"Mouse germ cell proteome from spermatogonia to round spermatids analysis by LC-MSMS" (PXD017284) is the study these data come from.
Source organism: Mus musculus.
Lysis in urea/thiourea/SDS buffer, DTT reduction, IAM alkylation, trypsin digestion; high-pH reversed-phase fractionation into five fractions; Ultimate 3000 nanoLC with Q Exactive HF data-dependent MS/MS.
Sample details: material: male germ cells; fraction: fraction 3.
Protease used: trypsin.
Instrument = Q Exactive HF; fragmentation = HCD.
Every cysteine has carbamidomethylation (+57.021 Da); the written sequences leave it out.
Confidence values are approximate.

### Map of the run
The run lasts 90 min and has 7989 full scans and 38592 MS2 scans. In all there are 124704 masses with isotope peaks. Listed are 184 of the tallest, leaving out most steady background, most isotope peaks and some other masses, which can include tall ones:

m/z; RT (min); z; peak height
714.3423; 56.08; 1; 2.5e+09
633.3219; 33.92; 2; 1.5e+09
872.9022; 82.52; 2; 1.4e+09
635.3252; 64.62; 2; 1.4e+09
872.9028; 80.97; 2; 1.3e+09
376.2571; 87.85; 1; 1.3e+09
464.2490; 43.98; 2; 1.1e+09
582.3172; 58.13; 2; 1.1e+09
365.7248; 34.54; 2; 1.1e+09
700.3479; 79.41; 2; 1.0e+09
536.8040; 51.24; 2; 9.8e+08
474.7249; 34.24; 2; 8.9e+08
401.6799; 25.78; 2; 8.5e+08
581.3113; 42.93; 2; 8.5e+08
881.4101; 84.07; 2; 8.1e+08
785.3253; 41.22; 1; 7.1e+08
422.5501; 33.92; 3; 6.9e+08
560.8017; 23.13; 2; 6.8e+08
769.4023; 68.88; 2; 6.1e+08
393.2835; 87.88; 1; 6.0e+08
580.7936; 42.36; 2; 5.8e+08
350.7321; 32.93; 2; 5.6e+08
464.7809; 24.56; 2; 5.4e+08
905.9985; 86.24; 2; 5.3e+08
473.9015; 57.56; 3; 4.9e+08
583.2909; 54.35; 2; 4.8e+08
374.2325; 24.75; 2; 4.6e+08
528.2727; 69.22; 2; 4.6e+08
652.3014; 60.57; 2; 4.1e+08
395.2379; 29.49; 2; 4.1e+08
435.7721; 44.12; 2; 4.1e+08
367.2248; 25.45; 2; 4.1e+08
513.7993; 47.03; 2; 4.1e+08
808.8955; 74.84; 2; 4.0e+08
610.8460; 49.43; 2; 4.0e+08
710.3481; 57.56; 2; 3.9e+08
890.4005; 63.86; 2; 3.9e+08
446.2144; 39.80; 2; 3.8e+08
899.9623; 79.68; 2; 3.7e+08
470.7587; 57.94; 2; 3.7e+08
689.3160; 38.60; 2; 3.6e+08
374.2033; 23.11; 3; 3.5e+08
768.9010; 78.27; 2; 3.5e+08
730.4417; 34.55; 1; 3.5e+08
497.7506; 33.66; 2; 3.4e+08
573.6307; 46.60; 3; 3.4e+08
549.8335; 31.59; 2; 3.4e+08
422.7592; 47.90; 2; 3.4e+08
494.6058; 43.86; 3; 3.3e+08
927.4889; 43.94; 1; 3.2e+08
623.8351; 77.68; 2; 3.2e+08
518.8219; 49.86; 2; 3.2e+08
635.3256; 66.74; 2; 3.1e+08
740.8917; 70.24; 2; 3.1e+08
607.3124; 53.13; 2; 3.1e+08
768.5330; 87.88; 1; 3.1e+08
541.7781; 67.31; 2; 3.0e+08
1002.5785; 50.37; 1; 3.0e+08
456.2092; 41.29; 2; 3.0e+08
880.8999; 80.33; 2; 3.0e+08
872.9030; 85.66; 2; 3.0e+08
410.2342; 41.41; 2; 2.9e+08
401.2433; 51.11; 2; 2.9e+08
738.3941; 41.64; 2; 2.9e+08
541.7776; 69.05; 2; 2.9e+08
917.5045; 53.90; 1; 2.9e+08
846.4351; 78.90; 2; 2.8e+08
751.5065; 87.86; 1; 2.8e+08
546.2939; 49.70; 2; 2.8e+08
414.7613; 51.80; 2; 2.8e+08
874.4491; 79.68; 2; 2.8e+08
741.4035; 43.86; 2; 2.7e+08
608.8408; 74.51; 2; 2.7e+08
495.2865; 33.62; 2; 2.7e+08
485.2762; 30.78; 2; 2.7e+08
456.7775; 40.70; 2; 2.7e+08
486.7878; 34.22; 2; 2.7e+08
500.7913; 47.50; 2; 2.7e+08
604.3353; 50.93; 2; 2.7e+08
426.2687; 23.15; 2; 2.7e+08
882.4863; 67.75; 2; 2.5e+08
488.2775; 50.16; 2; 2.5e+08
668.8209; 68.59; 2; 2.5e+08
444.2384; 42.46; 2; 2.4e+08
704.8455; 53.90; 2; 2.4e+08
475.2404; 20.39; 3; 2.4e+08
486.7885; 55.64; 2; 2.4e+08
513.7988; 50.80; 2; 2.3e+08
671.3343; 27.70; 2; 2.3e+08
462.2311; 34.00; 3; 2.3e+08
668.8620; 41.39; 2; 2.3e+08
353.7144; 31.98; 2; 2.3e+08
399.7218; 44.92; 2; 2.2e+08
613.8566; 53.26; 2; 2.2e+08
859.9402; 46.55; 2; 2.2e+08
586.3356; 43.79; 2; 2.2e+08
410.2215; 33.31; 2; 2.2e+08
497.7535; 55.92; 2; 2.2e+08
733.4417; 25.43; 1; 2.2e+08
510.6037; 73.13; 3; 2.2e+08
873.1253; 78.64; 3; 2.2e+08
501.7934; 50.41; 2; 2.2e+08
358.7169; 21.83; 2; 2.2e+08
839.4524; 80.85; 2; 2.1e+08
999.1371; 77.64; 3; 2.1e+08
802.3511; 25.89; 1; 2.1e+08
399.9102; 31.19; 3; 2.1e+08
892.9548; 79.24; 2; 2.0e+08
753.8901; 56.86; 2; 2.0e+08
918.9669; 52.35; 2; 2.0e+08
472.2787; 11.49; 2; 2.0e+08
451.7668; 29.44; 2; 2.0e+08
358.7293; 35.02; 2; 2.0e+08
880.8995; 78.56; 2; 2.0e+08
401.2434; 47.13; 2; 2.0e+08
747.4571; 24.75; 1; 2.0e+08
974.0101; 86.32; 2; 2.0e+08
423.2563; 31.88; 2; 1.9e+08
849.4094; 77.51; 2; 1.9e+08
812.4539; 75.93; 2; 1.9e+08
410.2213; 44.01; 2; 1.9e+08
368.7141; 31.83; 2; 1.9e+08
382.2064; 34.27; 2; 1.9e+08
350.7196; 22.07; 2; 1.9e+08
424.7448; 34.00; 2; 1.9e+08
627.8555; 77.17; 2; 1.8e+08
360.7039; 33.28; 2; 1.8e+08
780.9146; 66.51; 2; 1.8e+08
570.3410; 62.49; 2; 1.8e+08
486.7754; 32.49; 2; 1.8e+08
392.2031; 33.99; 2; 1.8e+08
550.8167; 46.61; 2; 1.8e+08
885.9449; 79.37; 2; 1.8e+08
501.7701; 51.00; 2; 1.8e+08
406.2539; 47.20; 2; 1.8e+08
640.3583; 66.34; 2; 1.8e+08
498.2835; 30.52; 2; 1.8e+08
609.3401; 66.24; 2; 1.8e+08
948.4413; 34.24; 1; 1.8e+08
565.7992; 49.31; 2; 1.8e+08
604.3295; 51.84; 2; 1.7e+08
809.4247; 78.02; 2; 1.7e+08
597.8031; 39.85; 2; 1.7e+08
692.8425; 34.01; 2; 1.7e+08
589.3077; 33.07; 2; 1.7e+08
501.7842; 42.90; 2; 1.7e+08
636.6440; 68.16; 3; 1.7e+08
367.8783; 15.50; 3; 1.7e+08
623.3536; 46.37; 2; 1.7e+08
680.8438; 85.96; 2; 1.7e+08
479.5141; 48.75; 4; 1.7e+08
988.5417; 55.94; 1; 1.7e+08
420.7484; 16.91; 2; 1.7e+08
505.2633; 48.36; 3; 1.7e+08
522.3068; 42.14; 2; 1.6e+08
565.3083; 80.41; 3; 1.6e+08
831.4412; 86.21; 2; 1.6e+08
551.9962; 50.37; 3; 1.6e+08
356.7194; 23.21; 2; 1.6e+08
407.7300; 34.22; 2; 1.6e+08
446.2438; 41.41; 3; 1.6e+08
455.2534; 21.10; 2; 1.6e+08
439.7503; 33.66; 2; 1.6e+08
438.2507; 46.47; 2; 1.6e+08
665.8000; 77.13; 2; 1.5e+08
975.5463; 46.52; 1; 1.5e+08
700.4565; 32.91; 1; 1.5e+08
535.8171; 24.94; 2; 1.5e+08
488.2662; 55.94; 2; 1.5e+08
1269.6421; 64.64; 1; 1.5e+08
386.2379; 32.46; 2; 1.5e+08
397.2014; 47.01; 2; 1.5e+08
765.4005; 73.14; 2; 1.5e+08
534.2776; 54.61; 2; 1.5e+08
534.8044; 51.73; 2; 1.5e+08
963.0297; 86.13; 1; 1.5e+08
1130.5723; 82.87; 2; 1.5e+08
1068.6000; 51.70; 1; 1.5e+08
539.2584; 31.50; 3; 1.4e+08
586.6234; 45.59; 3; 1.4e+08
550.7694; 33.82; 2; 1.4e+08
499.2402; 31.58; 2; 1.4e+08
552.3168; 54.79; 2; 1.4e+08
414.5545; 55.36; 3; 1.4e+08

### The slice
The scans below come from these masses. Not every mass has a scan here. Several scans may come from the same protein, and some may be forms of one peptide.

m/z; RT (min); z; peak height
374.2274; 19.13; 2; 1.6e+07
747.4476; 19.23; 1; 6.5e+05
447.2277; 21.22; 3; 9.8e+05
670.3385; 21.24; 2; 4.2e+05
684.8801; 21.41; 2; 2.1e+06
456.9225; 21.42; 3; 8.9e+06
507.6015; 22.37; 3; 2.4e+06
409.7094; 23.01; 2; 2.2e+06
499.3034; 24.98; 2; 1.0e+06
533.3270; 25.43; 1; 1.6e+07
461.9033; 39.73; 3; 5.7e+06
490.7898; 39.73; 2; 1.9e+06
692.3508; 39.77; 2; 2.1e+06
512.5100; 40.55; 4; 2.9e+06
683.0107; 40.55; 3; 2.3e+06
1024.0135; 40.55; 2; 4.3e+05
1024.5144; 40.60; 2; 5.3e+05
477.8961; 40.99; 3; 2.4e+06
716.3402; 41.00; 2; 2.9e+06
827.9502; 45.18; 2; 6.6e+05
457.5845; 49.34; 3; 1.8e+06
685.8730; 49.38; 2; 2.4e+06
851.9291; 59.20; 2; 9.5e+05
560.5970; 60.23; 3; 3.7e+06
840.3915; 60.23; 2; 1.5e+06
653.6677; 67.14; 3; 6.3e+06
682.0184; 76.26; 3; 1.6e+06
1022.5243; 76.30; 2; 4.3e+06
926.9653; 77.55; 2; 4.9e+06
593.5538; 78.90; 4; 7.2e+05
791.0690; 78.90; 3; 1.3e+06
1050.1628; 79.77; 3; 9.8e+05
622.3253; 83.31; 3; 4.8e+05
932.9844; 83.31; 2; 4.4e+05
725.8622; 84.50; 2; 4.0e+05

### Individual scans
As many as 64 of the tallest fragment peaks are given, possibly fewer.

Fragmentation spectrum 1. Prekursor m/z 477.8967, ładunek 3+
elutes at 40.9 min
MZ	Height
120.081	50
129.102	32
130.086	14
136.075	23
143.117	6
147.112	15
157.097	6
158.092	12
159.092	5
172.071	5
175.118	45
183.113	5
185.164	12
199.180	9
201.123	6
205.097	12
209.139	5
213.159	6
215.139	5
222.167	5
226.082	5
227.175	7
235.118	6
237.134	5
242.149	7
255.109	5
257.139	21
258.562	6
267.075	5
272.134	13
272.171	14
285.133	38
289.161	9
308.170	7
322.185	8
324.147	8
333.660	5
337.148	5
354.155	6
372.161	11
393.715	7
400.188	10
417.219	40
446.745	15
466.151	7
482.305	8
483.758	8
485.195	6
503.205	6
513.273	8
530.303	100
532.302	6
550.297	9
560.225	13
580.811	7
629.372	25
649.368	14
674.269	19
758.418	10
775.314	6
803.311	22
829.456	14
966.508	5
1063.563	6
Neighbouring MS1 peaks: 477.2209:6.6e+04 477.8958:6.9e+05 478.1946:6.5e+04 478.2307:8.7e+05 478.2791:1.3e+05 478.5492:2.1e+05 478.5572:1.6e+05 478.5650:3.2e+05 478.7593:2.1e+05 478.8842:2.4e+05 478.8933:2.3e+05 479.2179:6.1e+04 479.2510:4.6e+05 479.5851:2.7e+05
Interpretation: HFSMGNEVLQNR
Match confidence: 0.99
From: Vacuolar protein sorting-associated protein 16 homolog (Vps16, Q920Q4)
Peak annotations:
ion	m/z
imm F	120.081
y1-NH3+	158.092
int(GN)	172.071
y1+	175.118
int(VL-CO)	185.164
int(VL)	213.159
int(LQ)	242.149
a2+	257.139
y2-NH3+	272.134
b2+	285.133
y2+	289.161
b3-H2O+	354.155
b3+	372.161
y3-NH3+	400.188
y3+	417.219
b4-H2O+	485.195
b4+	503.205
y4-NH3+	513.273
y4+	530.303
b5+	560.225
y5+	629.372
b6+	674.269
y6+	758.418
a7+	775.314
b7+	803.311

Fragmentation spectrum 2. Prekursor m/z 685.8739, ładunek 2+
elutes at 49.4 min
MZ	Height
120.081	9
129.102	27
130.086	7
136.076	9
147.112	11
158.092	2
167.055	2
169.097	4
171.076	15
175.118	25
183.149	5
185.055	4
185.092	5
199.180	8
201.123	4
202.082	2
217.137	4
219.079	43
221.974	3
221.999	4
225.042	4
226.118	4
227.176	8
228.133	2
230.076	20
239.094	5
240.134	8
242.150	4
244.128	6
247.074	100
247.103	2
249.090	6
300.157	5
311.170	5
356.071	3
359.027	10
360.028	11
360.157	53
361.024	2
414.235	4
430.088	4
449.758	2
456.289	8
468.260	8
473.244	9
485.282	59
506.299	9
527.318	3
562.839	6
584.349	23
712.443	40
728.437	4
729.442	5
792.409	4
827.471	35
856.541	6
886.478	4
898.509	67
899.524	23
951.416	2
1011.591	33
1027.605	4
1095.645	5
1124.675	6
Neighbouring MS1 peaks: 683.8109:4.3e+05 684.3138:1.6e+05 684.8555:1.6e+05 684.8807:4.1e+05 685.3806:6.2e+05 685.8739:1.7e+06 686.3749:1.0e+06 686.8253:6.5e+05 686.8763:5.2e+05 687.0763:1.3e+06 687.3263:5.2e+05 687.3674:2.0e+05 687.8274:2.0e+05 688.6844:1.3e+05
Interpretation: DMLLAN(deam)KVPAAAR
Match confidence: 0.99
From: Large ribosomal subunit protein uL10 (Rplp0, P14869)
Peak annotations:
ion	m/z
y1-NH3+	158.092
int(PA)	169.097
y1+	175.118
int(LL-CO)	199.180
a2+	219.079
int(LL)	227.176
int(PAA)	240.134
int(N(deam)K)	244.128
b2+	247.074
int(LAN(deam))	300.157
int(PAAA)	311.170
b3+	360.157
y8++	414.235
y9++	449.758
y5-NH3+	468.260
b4+	473.244
y5+	485.282
y10++	506.299
y11++	562.839
y6+	584.349
y7+	712.443
y8+	827.471
y9+	898.509
y10+	1011.591
y11+	1124.675

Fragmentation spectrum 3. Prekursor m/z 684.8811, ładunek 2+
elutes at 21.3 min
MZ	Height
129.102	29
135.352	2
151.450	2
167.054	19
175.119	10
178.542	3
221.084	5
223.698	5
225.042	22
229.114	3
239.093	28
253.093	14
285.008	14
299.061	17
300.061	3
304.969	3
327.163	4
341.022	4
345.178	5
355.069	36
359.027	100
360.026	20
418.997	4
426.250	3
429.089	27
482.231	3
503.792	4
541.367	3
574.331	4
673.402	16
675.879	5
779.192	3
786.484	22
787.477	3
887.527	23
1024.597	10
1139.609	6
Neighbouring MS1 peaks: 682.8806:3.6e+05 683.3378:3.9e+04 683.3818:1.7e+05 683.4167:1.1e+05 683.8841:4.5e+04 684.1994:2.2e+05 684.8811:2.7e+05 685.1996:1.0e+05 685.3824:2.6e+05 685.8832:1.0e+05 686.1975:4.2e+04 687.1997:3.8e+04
Interpretation: TKDHTLVQTVAR
Match confidence: 0.99
From: Ribosomal RNA processing protein 1 homolog B (Rrp1b, Q91YK2)
Peak annotations:
ion	m/z
y1+	175.119
b3-H2O+	327.163
b3+	345.178
b4+	482.231
y9-H2O++	503.792
y5+	574.331
y6+	673.402
precursor-H2O++	675.879
y7+	786.484
y8+	887.527
y9+	1024.597
y10+	1139.609

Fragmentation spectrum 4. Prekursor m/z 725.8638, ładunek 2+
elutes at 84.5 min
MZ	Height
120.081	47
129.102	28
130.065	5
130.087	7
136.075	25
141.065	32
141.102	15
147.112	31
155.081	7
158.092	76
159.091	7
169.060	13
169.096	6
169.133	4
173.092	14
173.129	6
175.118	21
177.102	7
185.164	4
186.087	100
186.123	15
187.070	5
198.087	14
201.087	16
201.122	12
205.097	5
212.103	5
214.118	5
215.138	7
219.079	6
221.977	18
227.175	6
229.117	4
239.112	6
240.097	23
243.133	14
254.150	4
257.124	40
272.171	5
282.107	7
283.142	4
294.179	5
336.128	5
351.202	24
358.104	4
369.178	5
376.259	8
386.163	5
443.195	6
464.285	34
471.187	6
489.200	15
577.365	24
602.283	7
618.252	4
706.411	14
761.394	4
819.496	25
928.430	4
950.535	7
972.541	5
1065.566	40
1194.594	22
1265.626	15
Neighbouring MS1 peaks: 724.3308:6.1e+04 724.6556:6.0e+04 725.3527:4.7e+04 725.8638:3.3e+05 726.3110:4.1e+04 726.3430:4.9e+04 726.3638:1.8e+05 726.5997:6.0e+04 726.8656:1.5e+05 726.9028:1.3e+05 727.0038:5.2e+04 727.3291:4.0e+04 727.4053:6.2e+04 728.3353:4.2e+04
Interpretation: NAAEN(deam)MLEILGFK
Match confidence: 0.99
From: Double-stranded RNA-binding protein Staufen homolog 1 (Stau1, Q9Z108)
Peak annotations:
ion	m/z
imm F	120.081
y1-H2O+	129.102
y1-NH3+	130.087
y1+	147.112
a2+	158.092
b2-NH3+	169.060
int(AE-CO)	173.092
int(GF-CO)	177.102
b2+	186.087
int(AE)	201.087
int(GF)	205.097
int(LE-CO)	215.138
int(IL)	227.175
b3-H2O+	239.112
b3-NH3+	240.097
int(LE)	243.133
b3+	257.124
y2+	294.179
y3+	351.202
b4+	386.163
y4+	464.285
int(EN(deam)ML)	489.200
y5+	577.365
y6+	706.411
y7+	819.496
y8+	950.535
y9+	1065.566
y10+	1194.594
y11+	1265.626

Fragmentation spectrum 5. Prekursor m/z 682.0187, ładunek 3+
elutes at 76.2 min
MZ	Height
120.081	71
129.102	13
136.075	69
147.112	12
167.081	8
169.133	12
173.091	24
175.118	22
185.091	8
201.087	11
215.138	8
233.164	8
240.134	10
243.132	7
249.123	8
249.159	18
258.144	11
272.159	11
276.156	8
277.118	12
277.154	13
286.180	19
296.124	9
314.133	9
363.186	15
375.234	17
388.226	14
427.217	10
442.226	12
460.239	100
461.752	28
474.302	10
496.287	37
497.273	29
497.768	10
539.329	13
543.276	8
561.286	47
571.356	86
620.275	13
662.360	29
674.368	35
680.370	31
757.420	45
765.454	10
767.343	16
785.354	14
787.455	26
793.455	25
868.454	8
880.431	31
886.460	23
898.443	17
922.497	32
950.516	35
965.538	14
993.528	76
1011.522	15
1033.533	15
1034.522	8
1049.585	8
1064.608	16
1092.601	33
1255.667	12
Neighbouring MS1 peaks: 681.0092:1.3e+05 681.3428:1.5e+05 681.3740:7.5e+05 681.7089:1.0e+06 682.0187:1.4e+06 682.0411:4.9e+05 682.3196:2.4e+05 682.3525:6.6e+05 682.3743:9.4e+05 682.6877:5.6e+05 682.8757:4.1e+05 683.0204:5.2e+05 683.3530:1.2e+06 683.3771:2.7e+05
Interpretation: EAVNSHFLLFEGEPVSLR
Match confidence: 0.99
From: HORMA domain-containing protein 2 (Hormad2, Q5SQP1)
Peak annotations:
ion	m/z
imm F	120.081
a2+	173.091
y1+	175.118
b2+	201.087
int(FE-CO)	249.123
a3+	272.159
int(FE)	277.118
y5++	286.180
y3+	375.234
y4+	474.302
y5+	571.356
b6-H2O+	620.275
y7+	757.420
b7-H2O+	767.343
b7+	785.354
y8-H2O+	868.454
b8-H2O+	880.431
y8+	886.460
b8+	898.443
b9+	1011.522
y9+	1033.533

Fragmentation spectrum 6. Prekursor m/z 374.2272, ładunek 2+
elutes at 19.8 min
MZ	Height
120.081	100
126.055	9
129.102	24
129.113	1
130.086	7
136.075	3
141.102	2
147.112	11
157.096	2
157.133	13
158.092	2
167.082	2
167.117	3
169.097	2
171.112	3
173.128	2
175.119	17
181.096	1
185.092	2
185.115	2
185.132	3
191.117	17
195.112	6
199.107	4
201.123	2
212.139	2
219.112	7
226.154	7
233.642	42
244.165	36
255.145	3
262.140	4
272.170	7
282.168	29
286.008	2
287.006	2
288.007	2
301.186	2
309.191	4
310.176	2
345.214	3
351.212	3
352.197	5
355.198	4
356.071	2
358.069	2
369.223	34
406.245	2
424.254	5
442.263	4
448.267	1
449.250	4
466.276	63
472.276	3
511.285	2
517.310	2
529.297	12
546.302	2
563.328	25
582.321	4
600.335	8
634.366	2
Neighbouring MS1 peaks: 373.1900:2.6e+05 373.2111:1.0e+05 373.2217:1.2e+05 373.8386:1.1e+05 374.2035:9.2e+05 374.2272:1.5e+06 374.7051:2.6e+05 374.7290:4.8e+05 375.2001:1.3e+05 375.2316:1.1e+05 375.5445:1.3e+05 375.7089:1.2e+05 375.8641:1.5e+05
Interpretation: LAPPPPR
Match confidence: 0.99
From: Mitochondrial import inner membrane translocase subunit TIM50 (Timm50, Q9D880)
Peak annotations:
ion	m/z
imm R	129.113
int(AP-CO)	141.102
a2+	157.133
y1-NH3+	158.092
b2-H2O+	167.117
int(AP)	169.097
y1+	175.119
int(PP)	195.112
y4++	233.642
y2-NH3+	255.145
y2+	272.170
y5++	282.168
y3-H2O+	351.212
y3-NH3+	352.197
y3+	369.223
y4-H2O+	448.267
y4-NH3+	449.250
y4+	466.276
y5-NH3+	546.302
y5+	563.328
y6+	634.366
Likely co-fragmented peptide: FASPTPK/2 at m/z 374.20, with y1+ 147.112, b2+ 219.112, y2+ 244.165, y3+ 345.214, y4+ 442.263, y5+ 529.297, y6+ 600.335

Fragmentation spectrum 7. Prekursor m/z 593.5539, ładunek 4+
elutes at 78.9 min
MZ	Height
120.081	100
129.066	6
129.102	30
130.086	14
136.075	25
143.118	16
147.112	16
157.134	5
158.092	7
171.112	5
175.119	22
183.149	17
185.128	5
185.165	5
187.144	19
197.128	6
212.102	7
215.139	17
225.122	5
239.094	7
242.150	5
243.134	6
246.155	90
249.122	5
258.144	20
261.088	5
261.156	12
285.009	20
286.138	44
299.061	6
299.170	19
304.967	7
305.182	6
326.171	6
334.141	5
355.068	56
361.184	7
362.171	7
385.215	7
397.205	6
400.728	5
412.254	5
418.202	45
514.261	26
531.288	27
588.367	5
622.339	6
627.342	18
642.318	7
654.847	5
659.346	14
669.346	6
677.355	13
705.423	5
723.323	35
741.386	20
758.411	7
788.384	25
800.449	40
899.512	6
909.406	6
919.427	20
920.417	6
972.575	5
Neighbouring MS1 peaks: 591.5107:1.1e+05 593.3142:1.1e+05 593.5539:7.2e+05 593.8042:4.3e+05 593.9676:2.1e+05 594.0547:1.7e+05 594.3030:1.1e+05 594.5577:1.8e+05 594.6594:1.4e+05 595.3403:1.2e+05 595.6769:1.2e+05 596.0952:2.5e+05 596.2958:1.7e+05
Interpretation: RIDEINKELNQVMEQLGDAR
Match confidence: 0.99
From: Structural maintenance of chromosomes protein 1A (Smc1a, Q9CU62)
Peak annotations:
ion	m/z
y1-NH3+	158.092
y1+	175.119
y2+	246.155
b4-NH3++	249.122
int(LGD)	286.138
int(QLG)	299.170
y3+	361.184
b3+	385.215
y4+	418.202
b4+	514.261
y5+	531.288
b5+	627.342
y6-NH3+	642.318
y6+	659.346
b11++	677.355
b6+	741.386
y7+	788.384
y8+	919.427

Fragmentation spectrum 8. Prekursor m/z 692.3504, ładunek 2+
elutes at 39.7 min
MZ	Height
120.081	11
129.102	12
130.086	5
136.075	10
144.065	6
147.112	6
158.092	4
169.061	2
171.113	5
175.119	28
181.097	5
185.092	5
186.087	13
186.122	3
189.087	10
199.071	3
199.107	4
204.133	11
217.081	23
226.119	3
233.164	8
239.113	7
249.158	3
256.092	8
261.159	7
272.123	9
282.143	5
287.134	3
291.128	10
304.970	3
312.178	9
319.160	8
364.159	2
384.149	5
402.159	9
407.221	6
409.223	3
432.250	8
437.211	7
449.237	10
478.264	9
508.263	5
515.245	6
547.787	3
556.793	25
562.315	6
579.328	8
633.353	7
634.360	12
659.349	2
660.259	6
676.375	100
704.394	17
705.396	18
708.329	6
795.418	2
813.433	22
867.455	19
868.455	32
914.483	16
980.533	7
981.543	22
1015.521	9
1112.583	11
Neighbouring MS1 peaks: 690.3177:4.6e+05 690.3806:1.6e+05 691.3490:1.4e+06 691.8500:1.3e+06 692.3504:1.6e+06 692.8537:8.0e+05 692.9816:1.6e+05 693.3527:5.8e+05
Interpretation: VGDPTTHPGSLFR
Match confidence: 0.99
From: Conserved oligomeric Golgi complex subunit 1 (Cog1, Q9Z160)
Peak annotations:
ion	m/z
imm F	120.081
a2+	129.102
y1-NH3+	158.092
int(PT-CO)	171.113
y1+	175.119
int(PT-H2O)	181.097
int(PT)	199.107
int(LF-CO)	233.164
int(TH)	239.113
int(LF)	261.159
b3+	272.123
y7++	407.221
int(PTTH)	437.211
y9++	508.263
y10-H2O++	547.787
y10++	556.793
y5+	579.328
y6-NH3+	659.349
y6+	676.375
b7+	708.329
y7-H2O+	795.418
y7+	813.433
y8+	914.483
y9+	1015.521
y10+	1112.583
Likely co-fragmented peptide: DTGQLYAALHHR/2 at m/z 691.35, with b2+ 217.081, y2+ 312.178, b4+ 402.159, y3+ 449.237, b5+ 515.245, y4+ 562.315, y5+ 633.353, y6+ 704.394, y7+ 867.455, y8+ 980.533

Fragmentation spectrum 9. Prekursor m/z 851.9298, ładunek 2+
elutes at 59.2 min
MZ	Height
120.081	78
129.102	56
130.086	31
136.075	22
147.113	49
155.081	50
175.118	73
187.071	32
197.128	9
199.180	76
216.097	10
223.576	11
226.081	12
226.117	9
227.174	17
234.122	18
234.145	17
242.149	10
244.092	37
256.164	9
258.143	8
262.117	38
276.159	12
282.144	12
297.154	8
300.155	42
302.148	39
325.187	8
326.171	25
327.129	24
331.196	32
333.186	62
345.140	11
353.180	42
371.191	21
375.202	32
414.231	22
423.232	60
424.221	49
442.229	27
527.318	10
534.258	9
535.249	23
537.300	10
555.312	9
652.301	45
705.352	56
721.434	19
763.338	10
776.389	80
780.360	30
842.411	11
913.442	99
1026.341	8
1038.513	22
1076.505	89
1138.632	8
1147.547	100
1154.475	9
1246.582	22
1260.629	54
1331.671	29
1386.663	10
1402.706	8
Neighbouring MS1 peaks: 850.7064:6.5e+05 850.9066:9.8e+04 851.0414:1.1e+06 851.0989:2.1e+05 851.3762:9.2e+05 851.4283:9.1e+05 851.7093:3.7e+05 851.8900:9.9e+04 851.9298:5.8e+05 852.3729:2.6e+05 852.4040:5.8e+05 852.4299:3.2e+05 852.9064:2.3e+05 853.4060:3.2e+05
Interpretation: EGLAALAYHAGLSDSAR via the M+1 peak
Match confidence: 0.99
From: RecQ-like DNA helicase BLM (Blm, O88700)
Peak annotations:
ion	m/z
imm Y	136.075
y1+	175.118
b2+	187.071
int(GLA)	242.149
int(LAA)	256.164
int(GLS)	258.143
b3-H2O+	282.144
b3+	300.155
y3+	333.186
b4-H2O+	353.180
b4+	371.191
a5+	414.231
b5-H2O+	424.221
b5+	442.229
a6+	527.318
y5+	535.249
b6-H2O+	537.300
b6+	555.312
y7+	705.352
y8+	776.389
y9+	913.442
y10+	1076.505
y11+	1147.547
y12+	1260.629
y13+	1331.671
y14+	1402.706

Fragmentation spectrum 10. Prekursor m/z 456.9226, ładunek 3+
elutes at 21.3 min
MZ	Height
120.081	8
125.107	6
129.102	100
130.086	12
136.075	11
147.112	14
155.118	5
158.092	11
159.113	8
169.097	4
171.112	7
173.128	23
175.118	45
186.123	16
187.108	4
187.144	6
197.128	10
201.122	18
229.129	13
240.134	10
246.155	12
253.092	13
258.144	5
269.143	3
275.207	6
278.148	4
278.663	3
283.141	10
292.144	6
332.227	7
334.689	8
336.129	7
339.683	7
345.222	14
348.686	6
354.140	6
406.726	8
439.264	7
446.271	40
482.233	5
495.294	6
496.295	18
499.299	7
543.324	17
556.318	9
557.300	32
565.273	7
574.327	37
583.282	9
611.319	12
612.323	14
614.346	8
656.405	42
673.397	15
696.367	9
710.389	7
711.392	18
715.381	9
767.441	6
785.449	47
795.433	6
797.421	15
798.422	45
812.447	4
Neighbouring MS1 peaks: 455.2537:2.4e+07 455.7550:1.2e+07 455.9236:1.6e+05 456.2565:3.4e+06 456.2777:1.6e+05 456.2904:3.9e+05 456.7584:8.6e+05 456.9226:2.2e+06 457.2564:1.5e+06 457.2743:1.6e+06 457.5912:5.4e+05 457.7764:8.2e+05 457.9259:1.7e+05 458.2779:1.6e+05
Same neutral mass as scan 3, in a different charge state and at about the same time. Shared peaks include that scan's b4+, y1+, y5+ and y6+.
Interpretation: TKDHTLVQTVAR
Match confidence: 0.98
From: Ribosomal RNA processing protein 1 homolog B (Rrp1b, Q91YK2)
Peak annotations:
ion	m/z
y1-NH3+	158.092
y1+	175.118
y2-NH3+	229.129
y2+	246.155
y5-H2O++	278.663
b5-H2O++	283.141
b5++	292.144
int(DHT-H2O)	336.129
b6-H2O++	339.683
y3+	345.222
b6++	348.686
int(DHT)	354.140
y4+	446.271
b4+	482.233
y5-H2O+	556.318
y5-NH3+	557.300
b5-H2O+	565.273
y5+	574.327
b5+	583.282
y6+	673.397
b6+	696.367
a7+	767.441
b7+	795.433

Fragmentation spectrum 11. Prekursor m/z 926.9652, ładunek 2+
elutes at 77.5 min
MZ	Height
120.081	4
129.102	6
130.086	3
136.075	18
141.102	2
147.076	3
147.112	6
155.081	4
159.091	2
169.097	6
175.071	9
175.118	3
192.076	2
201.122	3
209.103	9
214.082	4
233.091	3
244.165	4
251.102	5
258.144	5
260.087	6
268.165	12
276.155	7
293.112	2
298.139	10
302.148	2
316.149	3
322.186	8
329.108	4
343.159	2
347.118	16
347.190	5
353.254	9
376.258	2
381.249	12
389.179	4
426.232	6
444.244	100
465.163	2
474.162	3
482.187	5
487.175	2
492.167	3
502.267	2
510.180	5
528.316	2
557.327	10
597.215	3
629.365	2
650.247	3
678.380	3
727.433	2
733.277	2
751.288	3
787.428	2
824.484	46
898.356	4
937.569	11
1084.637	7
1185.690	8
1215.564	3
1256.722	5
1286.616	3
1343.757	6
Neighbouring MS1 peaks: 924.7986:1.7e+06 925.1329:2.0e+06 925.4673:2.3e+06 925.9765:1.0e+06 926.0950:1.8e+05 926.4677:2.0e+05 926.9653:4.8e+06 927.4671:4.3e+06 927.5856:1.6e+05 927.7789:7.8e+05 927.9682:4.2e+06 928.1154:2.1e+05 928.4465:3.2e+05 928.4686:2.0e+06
Interpretation: SSGDYSATFLPGLIPAEK
Match confidence: 0.99
From: Deubiquitinating protein VCPIP1 (Vcpip1, Q8CDG3)
Peak annotations:
ion	m/z
imm F	120.081
y1-H2O+	129.102
y1-NH3+	130.086
imm Y	136.075
int(PA-CO)	141.102
a2+	147.076
y1+	147.112
int(PG)	155.081
int(PA)	169.097
b2+	175.071
b3-H2O+	214.082
int(YS-H2O)	233.091
int(YS)	251.102
y2-H2O+	258.144
int(SGD)	260.087
int(LPG)	268.165
y2+	276.155
int(PAE)	298.139
b4-H2O+	329.108
b4+	347.118
y3+	347.190
int(LPGL)	381.249
y4-H2O+	426.232
y4+	444.244
a5+	482.187
b5-H2O+	492.167
b5+	510.180
y5+	557.327
b6+	597.215
y7+	727.433
b8-H2O+	751.288
y8+	824.484
b9-H2O+	898.356
y9+	937.569
y10+	1084.637
y11+	1185.690
y12+	1256.722
y13+	1343.757

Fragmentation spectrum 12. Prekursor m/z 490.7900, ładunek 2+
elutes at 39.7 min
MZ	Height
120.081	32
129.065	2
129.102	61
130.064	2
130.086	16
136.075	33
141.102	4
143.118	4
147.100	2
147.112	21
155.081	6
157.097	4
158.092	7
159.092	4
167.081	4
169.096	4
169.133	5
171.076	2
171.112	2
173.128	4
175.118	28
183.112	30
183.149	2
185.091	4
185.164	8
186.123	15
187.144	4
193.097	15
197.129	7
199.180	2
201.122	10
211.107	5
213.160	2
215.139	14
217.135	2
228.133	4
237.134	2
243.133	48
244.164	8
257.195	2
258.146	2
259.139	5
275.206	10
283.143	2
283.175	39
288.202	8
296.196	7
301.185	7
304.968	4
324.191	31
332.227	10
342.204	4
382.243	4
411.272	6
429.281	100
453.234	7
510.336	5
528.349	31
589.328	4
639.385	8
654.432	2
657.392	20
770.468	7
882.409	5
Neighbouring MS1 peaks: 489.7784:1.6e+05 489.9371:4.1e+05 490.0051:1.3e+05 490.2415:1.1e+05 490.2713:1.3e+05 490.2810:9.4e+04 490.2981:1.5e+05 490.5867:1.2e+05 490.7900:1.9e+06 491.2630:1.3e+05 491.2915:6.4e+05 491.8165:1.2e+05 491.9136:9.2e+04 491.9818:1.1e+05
Interpretation: (pyro)-QVLEVPGKK
Match confidence: 0.99
From: Histone-lysine N-methyltransferase SETDB2 (Setdb2, Q8C267)
Peak annotations:
ion	m/z
y1-H2O+	129.102
y1-NH3+	130.086
y1+	147.112
int(PG)	155.081
int(VP-CO)	169.133
a2+	183.112
int(VL-CO)	185.164
int(GK)	186.123
b2-H2O+	193.097
int(VP)	197.129
b2+	211.107
int(VL)	213.160
int(LE-CO)	215.139
int(LE)	243.133
y2-H2O+	257.195
y2+	275.206
int(PGK)	283.175
a3+	296.196
b3+	324.191
y3+	332.227
int(VLE)	342.204
int(VPGK)	382.243
y4-H2O+	411.272
y4+	429.281
b4+	453.234
y5+	528.349
y6-H2O+	639.385
y6+	657.392
y7+	770.468

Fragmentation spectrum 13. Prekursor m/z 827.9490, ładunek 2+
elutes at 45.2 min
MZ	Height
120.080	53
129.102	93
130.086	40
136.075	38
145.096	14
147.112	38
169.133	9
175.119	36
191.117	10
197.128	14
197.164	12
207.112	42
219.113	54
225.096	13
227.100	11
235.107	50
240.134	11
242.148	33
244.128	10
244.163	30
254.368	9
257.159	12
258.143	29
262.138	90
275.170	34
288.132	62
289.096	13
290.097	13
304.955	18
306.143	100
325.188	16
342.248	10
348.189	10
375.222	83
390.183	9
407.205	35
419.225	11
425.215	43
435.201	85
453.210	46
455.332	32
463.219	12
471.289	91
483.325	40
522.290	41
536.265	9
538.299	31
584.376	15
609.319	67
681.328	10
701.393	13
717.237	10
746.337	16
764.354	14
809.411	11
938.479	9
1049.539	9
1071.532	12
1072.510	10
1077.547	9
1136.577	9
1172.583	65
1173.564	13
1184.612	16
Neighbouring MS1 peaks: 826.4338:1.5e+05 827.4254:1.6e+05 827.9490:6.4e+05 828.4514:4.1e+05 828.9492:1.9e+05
Interpretation: KLGALPDSSSDLPVQK
Match confidence: 0.90
From: Ribosomal RNA processing protein 1 homolog B (Rrp1b, Q91YK2)
Peak annotations:
ion	m/z
y1-H2O+	129.102
y1-NH3+	130.086
y1+	147.112
int(LGA)	242.148
y2-H2O+	257.159
y2-NH3+	258.143
y2+	275.170
int(DSS)	290.097
int(PVQ)	325.188
a5+	455.332
y4+	471.289
b5+	483.325
b11++	536.265
y5+	584.376
b10-H2O+	938.479
b11+	1071.532
y11+	1172.583
b12+	1184.612

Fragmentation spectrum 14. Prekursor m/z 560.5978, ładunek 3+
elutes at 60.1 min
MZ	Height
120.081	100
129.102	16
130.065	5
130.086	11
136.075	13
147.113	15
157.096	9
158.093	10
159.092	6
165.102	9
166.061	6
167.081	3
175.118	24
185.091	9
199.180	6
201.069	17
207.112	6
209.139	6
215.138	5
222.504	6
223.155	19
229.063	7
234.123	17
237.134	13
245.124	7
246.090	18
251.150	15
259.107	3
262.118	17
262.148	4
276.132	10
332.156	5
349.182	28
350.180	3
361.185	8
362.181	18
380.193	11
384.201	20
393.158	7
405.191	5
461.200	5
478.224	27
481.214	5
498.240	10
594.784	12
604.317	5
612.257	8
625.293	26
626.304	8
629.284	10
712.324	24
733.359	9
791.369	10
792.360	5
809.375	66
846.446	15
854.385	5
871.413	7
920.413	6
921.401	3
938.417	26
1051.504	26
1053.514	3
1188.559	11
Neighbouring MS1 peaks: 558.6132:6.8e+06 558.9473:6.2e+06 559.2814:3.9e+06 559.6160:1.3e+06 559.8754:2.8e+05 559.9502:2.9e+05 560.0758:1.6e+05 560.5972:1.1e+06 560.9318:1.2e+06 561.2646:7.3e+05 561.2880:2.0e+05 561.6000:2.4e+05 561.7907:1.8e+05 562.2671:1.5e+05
Interpretation: MNFVHIEPSFESSR
Match confidence: 0.99
From: HORMA domain-containing protein 2 (Hormad2, Q5SQP1)
Peak annotations:
ion	m/z
imm F	120.081
int(PS-CO)	157.096
y1-NH3+	158.093
int(PS-H2O)	167.081
y1+	175.118
int(PS)	185.091
int(VH-CO)	209.139
int(HI-CO)	223.155
b2-NH3+	229.063
int(NF-CO)	234.123
int(VH)	237.134
y2-NH3+	245.124
b2+	246.090
int(HI)	251.150
int(NF)	262.118
y2+	262.148
y3-NH3+	332.156
y3+	349.182
int(NFV)	361.185
int(HIE-H2O)	362.181
int(HIE)	380.193
int(FVH)	384.201
b3+	393.158
y7++	405.191
y4-NH3+	461.200
y4+	478.224
y10++	594.784
b5-NH3+	612.257
y5+	625.293
b5+	629.284
y6+	712.324
y7-H2O+	791.369
y7+	809.375
b7-NH3+	854.385
b7+	871.413
y8-H2O+	920.413
y8-NH3+	921.401
y8+	938.417
y9+	1051.504
y10+	1188.559

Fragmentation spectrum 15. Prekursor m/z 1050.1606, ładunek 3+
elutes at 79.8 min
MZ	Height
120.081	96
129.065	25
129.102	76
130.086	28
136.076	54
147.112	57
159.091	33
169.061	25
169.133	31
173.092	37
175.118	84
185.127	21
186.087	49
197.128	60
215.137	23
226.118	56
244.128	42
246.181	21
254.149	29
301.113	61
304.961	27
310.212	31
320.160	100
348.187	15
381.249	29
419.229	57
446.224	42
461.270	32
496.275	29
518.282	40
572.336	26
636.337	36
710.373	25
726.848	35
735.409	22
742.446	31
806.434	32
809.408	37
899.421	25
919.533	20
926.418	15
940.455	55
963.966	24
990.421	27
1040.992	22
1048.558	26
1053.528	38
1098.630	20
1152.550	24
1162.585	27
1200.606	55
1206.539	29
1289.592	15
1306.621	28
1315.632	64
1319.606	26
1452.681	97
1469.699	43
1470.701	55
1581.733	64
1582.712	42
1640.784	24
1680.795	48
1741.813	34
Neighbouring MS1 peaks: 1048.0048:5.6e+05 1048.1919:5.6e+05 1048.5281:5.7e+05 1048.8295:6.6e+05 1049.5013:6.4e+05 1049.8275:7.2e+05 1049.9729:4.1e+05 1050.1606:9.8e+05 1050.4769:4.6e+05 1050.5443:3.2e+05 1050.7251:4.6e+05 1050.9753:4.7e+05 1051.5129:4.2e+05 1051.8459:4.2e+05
Interpretation: GQDMETEAHQNKLEEMINELAVAM(ox)TAVK via the M+2 peak
Match confidence: 0.90
From: Transmembrane emp24 domain-containing protein 2 (Tmed2, Q9R0Q3)
Peak annotations:
ion	m/z
y1-H2O+	129.102
y1-NH3+	130.086
y1+	147.112
b2-NH3+	169.061
b2+	186.087
y2+	246.181
b3+	301.113
y6-CH4SO+	572.336
y6+	636.337
y7+	735.409
y8-CH4SO+	742.446
y8+	806.434
y9+	919.533
y10+	1048.558
b21++	1206.539

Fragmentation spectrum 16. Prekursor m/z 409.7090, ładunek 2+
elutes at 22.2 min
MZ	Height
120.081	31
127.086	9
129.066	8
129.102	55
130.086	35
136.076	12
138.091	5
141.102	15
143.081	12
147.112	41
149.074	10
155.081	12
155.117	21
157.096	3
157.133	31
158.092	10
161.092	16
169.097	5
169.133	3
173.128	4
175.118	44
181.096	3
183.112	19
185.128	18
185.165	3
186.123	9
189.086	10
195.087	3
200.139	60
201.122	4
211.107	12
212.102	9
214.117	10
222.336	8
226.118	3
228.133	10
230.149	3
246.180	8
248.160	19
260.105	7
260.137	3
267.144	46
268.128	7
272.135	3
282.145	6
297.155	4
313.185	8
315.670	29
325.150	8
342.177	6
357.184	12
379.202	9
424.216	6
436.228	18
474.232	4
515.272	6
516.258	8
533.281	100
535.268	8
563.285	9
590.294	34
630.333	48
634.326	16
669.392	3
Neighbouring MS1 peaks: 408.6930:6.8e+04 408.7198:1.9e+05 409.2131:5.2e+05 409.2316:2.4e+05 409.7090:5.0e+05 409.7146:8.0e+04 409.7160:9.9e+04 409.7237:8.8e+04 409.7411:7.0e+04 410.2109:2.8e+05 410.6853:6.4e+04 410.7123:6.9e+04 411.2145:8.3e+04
Interpretation: STPPFNR
Match confidence: 0.90
From: Ribosomal RNA processing protein 1 homolog B (Rrp1b, Q91YK2)
Peak annotations:
ion	m/z
imm F	120.081
y1-NH3+	158.092
a2+	161.092
y1+	175.118
b2+	189.086
y4++	267.144
b3-H2O+	268.128
y2-NH3+	272.135
y5++	315.670
int(PPF)	342.177
y3+	436.228
y4-H2O+	515.272
y4-NH3+	516.258
y4+	533.281
y5+	630.333

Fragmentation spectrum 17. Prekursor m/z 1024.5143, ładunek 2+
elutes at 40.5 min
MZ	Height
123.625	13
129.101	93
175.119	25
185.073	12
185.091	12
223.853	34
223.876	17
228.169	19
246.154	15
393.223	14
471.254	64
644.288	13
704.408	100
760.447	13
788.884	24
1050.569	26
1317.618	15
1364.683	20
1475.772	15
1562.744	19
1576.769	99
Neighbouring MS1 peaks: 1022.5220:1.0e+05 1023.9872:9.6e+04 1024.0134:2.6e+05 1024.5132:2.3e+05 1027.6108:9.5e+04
Interpretation: VKQDPDQGESMKPLTFAR via the M+1 peak
Match confidence: 0.90
From: Glycosyltransferase 8 domain-containing protein 1 (Glt8d1, Q6NSU3)
Peak annotations:
ion	m/z
y1+	175.119
b2+	228.169
y2+	246.154
y3+	393.223
b4+	471.254
y6+	704.408
y14++	788.884
y9+	1050.569
y12+	1364.683
y14+	1576.769

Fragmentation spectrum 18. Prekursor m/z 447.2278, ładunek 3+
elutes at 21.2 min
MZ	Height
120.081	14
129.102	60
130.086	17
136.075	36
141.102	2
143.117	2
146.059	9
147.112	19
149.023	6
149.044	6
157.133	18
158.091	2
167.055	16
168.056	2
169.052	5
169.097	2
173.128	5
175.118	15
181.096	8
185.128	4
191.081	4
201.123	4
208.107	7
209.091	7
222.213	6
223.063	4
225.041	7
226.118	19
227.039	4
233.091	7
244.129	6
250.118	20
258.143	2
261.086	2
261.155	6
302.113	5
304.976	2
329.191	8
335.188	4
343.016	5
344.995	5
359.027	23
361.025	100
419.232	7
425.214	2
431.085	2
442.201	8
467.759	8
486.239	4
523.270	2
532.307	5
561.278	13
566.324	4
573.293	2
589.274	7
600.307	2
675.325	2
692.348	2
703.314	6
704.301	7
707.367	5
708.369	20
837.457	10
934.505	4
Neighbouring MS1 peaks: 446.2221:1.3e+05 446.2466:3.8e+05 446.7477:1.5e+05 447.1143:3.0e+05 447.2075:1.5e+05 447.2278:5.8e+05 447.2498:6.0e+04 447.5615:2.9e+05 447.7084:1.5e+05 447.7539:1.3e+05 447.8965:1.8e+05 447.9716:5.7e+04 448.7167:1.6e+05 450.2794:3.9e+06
Interpretation: NYQPPAHGTLNK
Match confidence: 0.99
From: Apoptosis-stimulating of p53 protein 1 (Ppp1r13b, Q62415)
Peak annotations:
ion	m/z
y1-H2O+	129.102
y1-NH3+	130.086
imm Y	136.075
y1+	147.112
y2-NH3+	244.129
a2+	250.118
y5-NH3++	258.143
b2-NH3+	261.086
y2+	261.155
y6++	335.188
y8++	419.232
y9++	467.759
y10-NH3++	523.270
y5+	532.307
int(PPAHGT)	561.278
y8+	837.457
y9+	934.505

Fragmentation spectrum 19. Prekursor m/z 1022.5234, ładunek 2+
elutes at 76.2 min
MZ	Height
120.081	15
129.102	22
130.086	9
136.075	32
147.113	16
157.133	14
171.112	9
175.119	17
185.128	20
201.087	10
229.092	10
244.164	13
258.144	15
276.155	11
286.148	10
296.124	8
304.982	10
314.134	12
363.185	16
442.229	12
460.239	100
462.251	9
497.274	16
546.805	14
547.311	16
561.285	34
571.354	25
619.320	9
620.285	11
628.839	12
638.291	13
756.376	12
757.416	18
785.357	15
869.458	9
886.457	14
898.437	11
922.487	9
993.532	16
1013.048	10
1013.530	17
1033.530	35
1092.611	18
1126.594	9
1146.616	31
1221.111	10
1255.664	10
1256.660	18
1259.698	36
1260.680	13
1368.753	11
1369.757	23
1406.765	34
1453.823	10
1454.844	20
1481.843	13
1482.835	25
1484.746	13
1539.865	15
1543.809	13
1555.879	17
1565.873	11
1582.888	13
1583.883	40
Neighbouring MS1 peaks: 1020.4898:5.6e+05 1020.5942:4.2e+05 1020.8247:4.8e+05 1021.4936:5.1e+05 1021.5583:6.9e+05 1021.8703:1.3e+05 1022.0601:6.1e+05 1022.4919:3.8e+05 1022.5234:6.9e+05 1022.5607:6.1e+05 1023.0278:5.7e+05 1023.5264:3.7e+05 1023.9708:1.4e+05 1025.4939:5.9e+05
The same neutral mass as scan 5, at another charge and at about the same time. Recurring here: scan 5's b2+, b7+, b8+, y1+, y5+, y7+, y8+ and y9+.
Interpretation: EAVNSHFLLFEGEPVSLR
Match confidence: 0.99
From: HORMA domain-containing protein 2 (Hormad2, Q5SQP1)
Peak annotations:
ion	m/z
imm F	120.081
y1+	175.119
b2+	201.087
y5+	571.354
b6-H2O+	620.285
b6+	638.291
y7+	757.416
b7+	785.357
y8+	886.457
b8+	898.437
y16++	922.487
precursor-H2O++	1013.530
y9+	1033.530
y10+	1146.616
y11+	1259.698
y12+	1406.765
y13+	1543.809
Likely co-fragmented peptide: REPLPSLEAVYLITPSEK/2 at m/z 1021.56, with y1+ 147.113, y2+ 276.155, b2+ 286.148, y3+ 363.185, y4+ 460.239, y5+ 561.285, b9+ 993.532, b11+ 1255.664, b12+ 1368.753, b14+ 1582.888

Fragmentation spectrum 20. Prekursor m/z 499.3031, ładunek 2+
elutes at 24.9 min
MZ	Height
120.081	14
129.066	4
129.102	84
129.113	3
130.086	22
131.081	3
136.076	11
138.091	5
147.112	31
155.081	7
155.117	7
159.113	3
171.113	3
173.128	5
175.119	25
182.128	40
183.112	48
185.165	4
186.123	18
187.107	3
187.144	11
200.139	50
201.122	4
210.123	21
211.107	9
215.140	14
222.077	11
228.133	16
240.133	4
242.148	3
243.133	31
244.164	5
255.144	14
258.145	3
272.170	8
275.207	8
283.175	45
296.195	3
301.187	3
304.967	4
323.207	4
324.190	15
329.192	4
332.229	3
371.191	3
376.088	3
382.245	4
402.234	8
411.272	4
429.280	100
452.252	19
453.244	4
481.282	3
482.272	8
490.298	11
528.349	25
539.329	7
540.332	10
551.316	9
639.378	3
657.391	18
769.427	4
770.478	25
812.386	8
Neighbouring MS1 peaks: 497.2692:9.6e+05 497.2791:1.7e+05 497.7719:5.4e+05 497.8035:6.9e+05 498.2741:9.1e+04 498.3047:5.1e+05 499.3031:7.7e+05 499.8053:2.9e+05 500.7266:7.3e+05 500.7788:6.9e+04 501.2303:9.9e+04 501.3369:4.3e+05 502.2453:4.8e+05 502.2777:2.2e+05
Relative to scan 12, this peptide measures about 17.03 Da heavier. Recurring here: that scan's y1+, y2+, y3+, y4+, y5+, y6+ and y7+. Shifted by that mass: scan 12's b2+ to 228.133.
Interpretation: QVLEVPGKK
Match confidence: 0.99
From: Histone-lysine N-methyltransferase SETDB2 (Setdb2, Q8C267)
Peak annotations:
ion	m/z
y1-H2O+	129.102
y1-NH3+	130.086
y1+	147.112
int(PG)	155.081
int(GK)	186.123
a2+	200.139
b2-H2O+	210.123
b2-NH3+	211.107
int(LE-CO)	215.140
b2+	228.133
int(LE)	243.133
y2+	275.207
int(PGK)	283.175
b3-H2O+	323.207
b3-NH3+	324.190
y3+	332.229
int(VPGK)	382.245
y4-H2O+	411.272
y4+	429.280
b4-H2O+	452.252
precursor-H2O++	490.298
y5+	528.349
b5-H2O+	551.316
y6-H2O+	639.378
y6+	657.391
y7+	770.478

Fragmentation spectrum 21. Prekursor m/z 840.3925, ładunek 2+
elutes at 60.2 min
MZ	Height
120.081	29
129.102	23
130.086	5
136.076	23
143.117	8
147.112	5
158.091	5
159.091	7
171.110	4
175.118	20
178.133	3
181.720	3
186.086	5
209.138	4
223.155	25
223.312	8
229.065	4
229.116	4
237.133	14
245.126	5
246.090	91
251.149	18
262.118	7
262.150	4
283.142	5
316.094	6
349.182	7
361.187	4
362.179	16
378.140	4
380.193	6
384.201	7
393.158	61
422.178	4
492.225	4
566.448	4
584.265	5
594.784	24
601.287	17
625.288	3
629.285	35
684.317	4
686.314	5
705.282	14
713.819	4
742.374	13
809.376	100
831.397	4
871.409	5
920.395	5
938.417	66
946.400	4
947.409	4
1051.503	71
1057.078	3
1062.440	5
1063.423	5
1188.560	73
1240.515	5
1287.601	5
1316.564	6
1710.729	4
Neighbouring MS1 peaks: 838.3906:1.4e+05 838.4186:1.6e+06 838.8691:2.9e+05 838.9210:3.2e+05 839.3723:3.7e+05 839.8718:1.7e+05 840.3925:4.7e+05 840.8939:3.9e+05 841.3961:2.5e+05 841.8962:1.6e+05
Same neutral mass as scan 14, at another charge and at about the same time. The peaks in common include that scan's y2+, y3+, y5+, y7+, y8+, y9+, y10+ and y10++.
Interpretation: MNFVHIEPSFESSR
Match confidence: 0.99
From: HORMA domain-containing protein 2 (Hormad2, Q5SQP1)
Peak annotations:
ion	m/z
imm F	120.081
y1-NH3+	158.091
y1+	175.118
int(VH-CO)	209.138
int(HI-CO)	223.155
b2-NH3+	229.065
int(VH)	237.133
y2-NH3+	245.126
b2+	246.090
int(HI)	251.149
int(NF)	262.118
y2+	262.150
y3+	349.182
int(NFV)	361.187
int(HIE-H2O)	362.179
int(HIE)	380.193
int(FVH)	384.201
b3+	393.158
b4+	492.225
y10++	594.784
a5+	601.287
y5+	625.288
b5+	629.285
b6+	742.374
y7+	809.376
b7+	871.409
y8+	938.417
y9+	1051.503
y10+	1188.560

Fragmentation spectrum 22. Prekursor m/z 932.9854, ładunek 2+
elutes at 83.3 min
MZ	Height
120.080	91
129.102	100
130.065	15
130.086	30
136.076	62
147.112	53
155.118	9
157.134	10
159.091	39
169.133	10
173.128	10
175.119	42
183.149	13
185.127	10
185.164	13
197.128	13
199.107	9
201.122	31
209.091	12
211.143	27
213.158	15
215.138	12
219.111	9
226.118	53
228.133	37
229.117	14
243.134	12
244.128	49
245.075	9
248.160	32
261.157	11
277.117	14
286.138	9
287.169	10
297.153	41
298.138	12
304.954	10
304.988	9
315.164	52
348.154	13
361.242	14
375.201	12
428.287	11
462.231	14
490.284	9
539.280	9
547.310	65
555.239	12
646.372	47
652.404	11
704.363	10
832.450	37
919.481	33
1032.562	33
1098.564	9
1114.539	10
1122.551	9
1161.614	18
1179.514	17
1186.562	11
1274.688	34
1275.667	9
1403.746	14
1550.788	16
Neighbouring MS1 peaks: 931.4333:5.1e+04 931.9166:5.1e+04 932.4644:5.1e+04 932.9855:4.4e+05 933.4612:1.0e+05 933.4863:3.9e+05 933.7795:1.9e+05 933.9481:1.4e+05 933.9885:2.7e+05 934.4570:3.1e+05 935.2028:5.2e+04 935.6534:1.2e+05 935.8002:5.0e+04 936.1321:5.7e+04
Interpretation: DKAFELELSWVGELTK
Match confidence: 0.99
From: Proteasome subunit alpha type-3 (Psma3, O70435)
Peak annotations:
ion	m/z
imm F	120.080
y1-H2O+	129.102
y1-NH3+	130.086
y1+	147.112
imm W	159.091
int(LS-CO)	173.128
int(LT-H2O)	197.128
int(LS)	201.122
int(LT)	215.138
int(AF)	219.111
b2-H2O+	226.118
int(EL)	243.134
b2+	244.128
y2+	248.160
int(FE)	277.117
int(VGE)	286.138
a3+	287.169
b3-H2O+	297.153
b3-NH3+	298.138
b3+	315.164
int(AFE)	348.154
y3+	361.242
b4+	462.231
y4+	490.284
y5+	547.310
y6+	646.372
b6+	704.363
y7+	832.450
y8+	919.481
y9+	1032.562
y10+	1161.614
y11+	1274.688
y12+	1403.746
y13+	1550.788

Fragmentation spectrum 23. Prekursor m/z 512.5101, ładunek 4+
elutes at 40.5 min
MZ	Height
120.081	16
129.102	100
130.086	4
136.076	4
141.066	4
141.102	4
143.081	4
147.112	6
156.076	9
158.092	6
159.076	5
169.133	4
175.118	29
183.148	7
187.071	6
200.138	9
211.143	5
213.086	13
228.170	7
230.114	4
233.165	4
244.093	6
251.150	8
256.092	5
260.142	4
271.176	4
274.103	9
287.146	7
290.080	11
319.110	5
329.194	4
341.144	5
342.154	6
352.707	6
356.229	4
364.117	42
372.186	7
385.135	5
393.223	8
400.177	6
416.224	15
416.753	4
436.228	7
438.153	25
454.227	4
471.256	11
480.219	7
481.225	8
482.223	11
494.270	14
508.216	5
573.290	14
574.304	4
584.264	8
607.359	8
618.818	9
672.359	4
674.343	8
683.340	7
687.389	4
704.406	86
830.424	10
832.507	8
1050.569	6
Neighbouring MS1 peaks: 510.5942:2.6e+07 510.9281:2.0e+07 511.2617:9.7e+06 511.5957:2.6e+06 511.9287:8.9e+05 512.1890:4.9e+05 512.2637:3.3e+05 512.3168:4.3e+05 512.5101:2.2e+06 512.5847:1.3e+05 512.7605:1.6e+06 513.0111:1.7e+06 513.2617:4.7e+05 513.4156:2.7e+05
Interpretation: VKQDPDQGESMKPLTFAR
Match confidence: 0.99
From: Glycosyltransferase 8 domain-containing protein 1 (Glt8d1, Q6NSU3)
Peak annotations:
ion	m/z
imm F	120.081
y1-NH3+	158.092
y1+	175.118
b2-NH3+	211.143
b2+	228.170
int(GES-H2O)	256.092
int(GES)	274.103
int(QDP)	341.144
y6++	352.707
b3+	356.229
int(KQD)	372.186
y3+	393.223
y7++	416.753
b4-NH3+	454.227
b4+	471.256
y4+	494.270
y5+	607.359
y11++	618.818
y12-NH3++	674.343
b6+	683.340
y6-NH3+	687.389
y6+	704.406
y7+	832.507
y9+	1050.569

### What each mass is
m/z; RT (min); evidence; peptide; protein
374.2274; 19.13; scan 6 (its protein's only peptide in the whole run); LAPPPPR; Timm50 (rests on one peptide)
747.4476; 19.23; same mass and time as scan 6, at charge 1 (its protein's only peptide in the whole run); LAPPPPR; Timm50 (rests on one peptide)
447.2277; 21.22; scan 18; NYQPPAHGTLNK; Ppp1r13b
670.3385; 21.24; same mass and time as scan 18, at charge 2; NYQPPAHGTLNK; Ppp1r13b
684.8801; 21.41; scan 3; TKDHTLVQTVAR; Rrp1b
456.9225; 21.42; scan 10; TKDHTLVQTVAR; Rrp1b
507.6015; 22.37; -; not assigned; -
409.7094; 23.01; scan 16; STPPFNR; Rrp1b
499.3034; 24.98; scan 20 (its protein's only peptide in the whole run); QVLEVPGKK; Setdb2 (rests on one peptide)
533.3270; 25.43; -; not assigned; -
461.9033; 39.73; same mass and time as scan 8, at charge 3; VGDPTTHPGSLFR; Cog1
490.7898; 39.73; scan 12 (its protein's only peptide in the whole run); (pyro)-QVLEVPGKK; Setdb2 (rests on one peptide)
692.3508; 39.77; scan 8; VGDPTTHPGSLFR; Cog1
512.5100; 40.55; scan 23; VKQDPDQGESMKPLTFAR; Glt8d1
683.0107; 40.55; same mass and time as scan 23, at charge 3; VKQDPDQGESMKPLTFAR; Glt8d1
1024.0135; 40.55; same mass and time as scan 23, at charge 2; VKQDPDQGESMKPLTFAR; Glt8d1
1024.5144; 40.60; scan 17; VKQDPDQGESMKPLTFAR via the M+1 peak; Glt8d1
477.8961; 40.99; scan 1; HFSMGNEVLQNR; Vps16
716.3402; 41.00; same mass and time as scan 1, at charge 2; HFSMGNEVLQNR; Vps16
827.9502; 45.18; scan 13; KLGALPDSSSDLPVQK; Rrp1b
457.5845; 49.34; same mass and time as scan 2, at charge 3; DMLLAN(deam)KVPAAAR; Rplp0
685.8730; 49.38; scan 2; DMLLAN(deam)KVPAAAR; Rplp0
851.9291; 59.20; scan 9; EGLAALAYHAGLSDSAR via the M+1 peak; Blm
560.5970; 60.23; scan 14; MNFVHIEPSFESSR; Hormad2
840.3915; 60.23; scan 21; MNFVHIEPSFESSR; Hormad2
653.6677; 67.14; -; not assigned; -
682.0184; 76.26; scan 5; EAVNSHFLLFEGEPVSLR; Hormad2
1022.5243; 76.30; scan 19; EAVNSHFLLFEGEPVSLR; Hormad2
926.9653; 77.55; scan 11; SSGDYSATFLPGLIPAEK; Vcpip1
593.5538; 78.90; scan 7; RIDEINKELNQVMEQLGDAR; Smc1a
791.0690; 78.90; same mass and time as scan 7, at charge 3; RIDEINKELNQVMEQLGDAR; Smc1a
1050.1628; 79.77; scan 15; GQDMETEAHQNKLEEMINELAVAM(ox)TAVK via the M+2 peak; Tmed2
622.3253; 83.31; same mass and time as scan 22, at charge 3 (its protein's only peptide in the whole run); DKAFELELSWVGELTK; Psma3 (rests on one peptide)
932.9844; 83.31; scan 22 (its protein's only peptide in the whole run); DKAFELELSWVGELTK; Psma3 (rests on one peptide)
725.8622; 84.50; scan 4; NAAEN(deam)MLEILGFK; Stau1

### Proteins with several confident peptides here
- Scans 3, 10, 13 and 16: 3 peptides of Ribosomal RNA processing protein 1 homolog B (Rrp1b, Q91YK2). These scans cover residues 203-214, 308-314 and 507-522 of its 724 residues.
- Scans 5, 14, 19 and 21: 2 peptides of HORMA domain-containing protein 2 (Hormad2, Q5SQP1). These scans cover residues 200-217 and 276-289 of its 306 residues.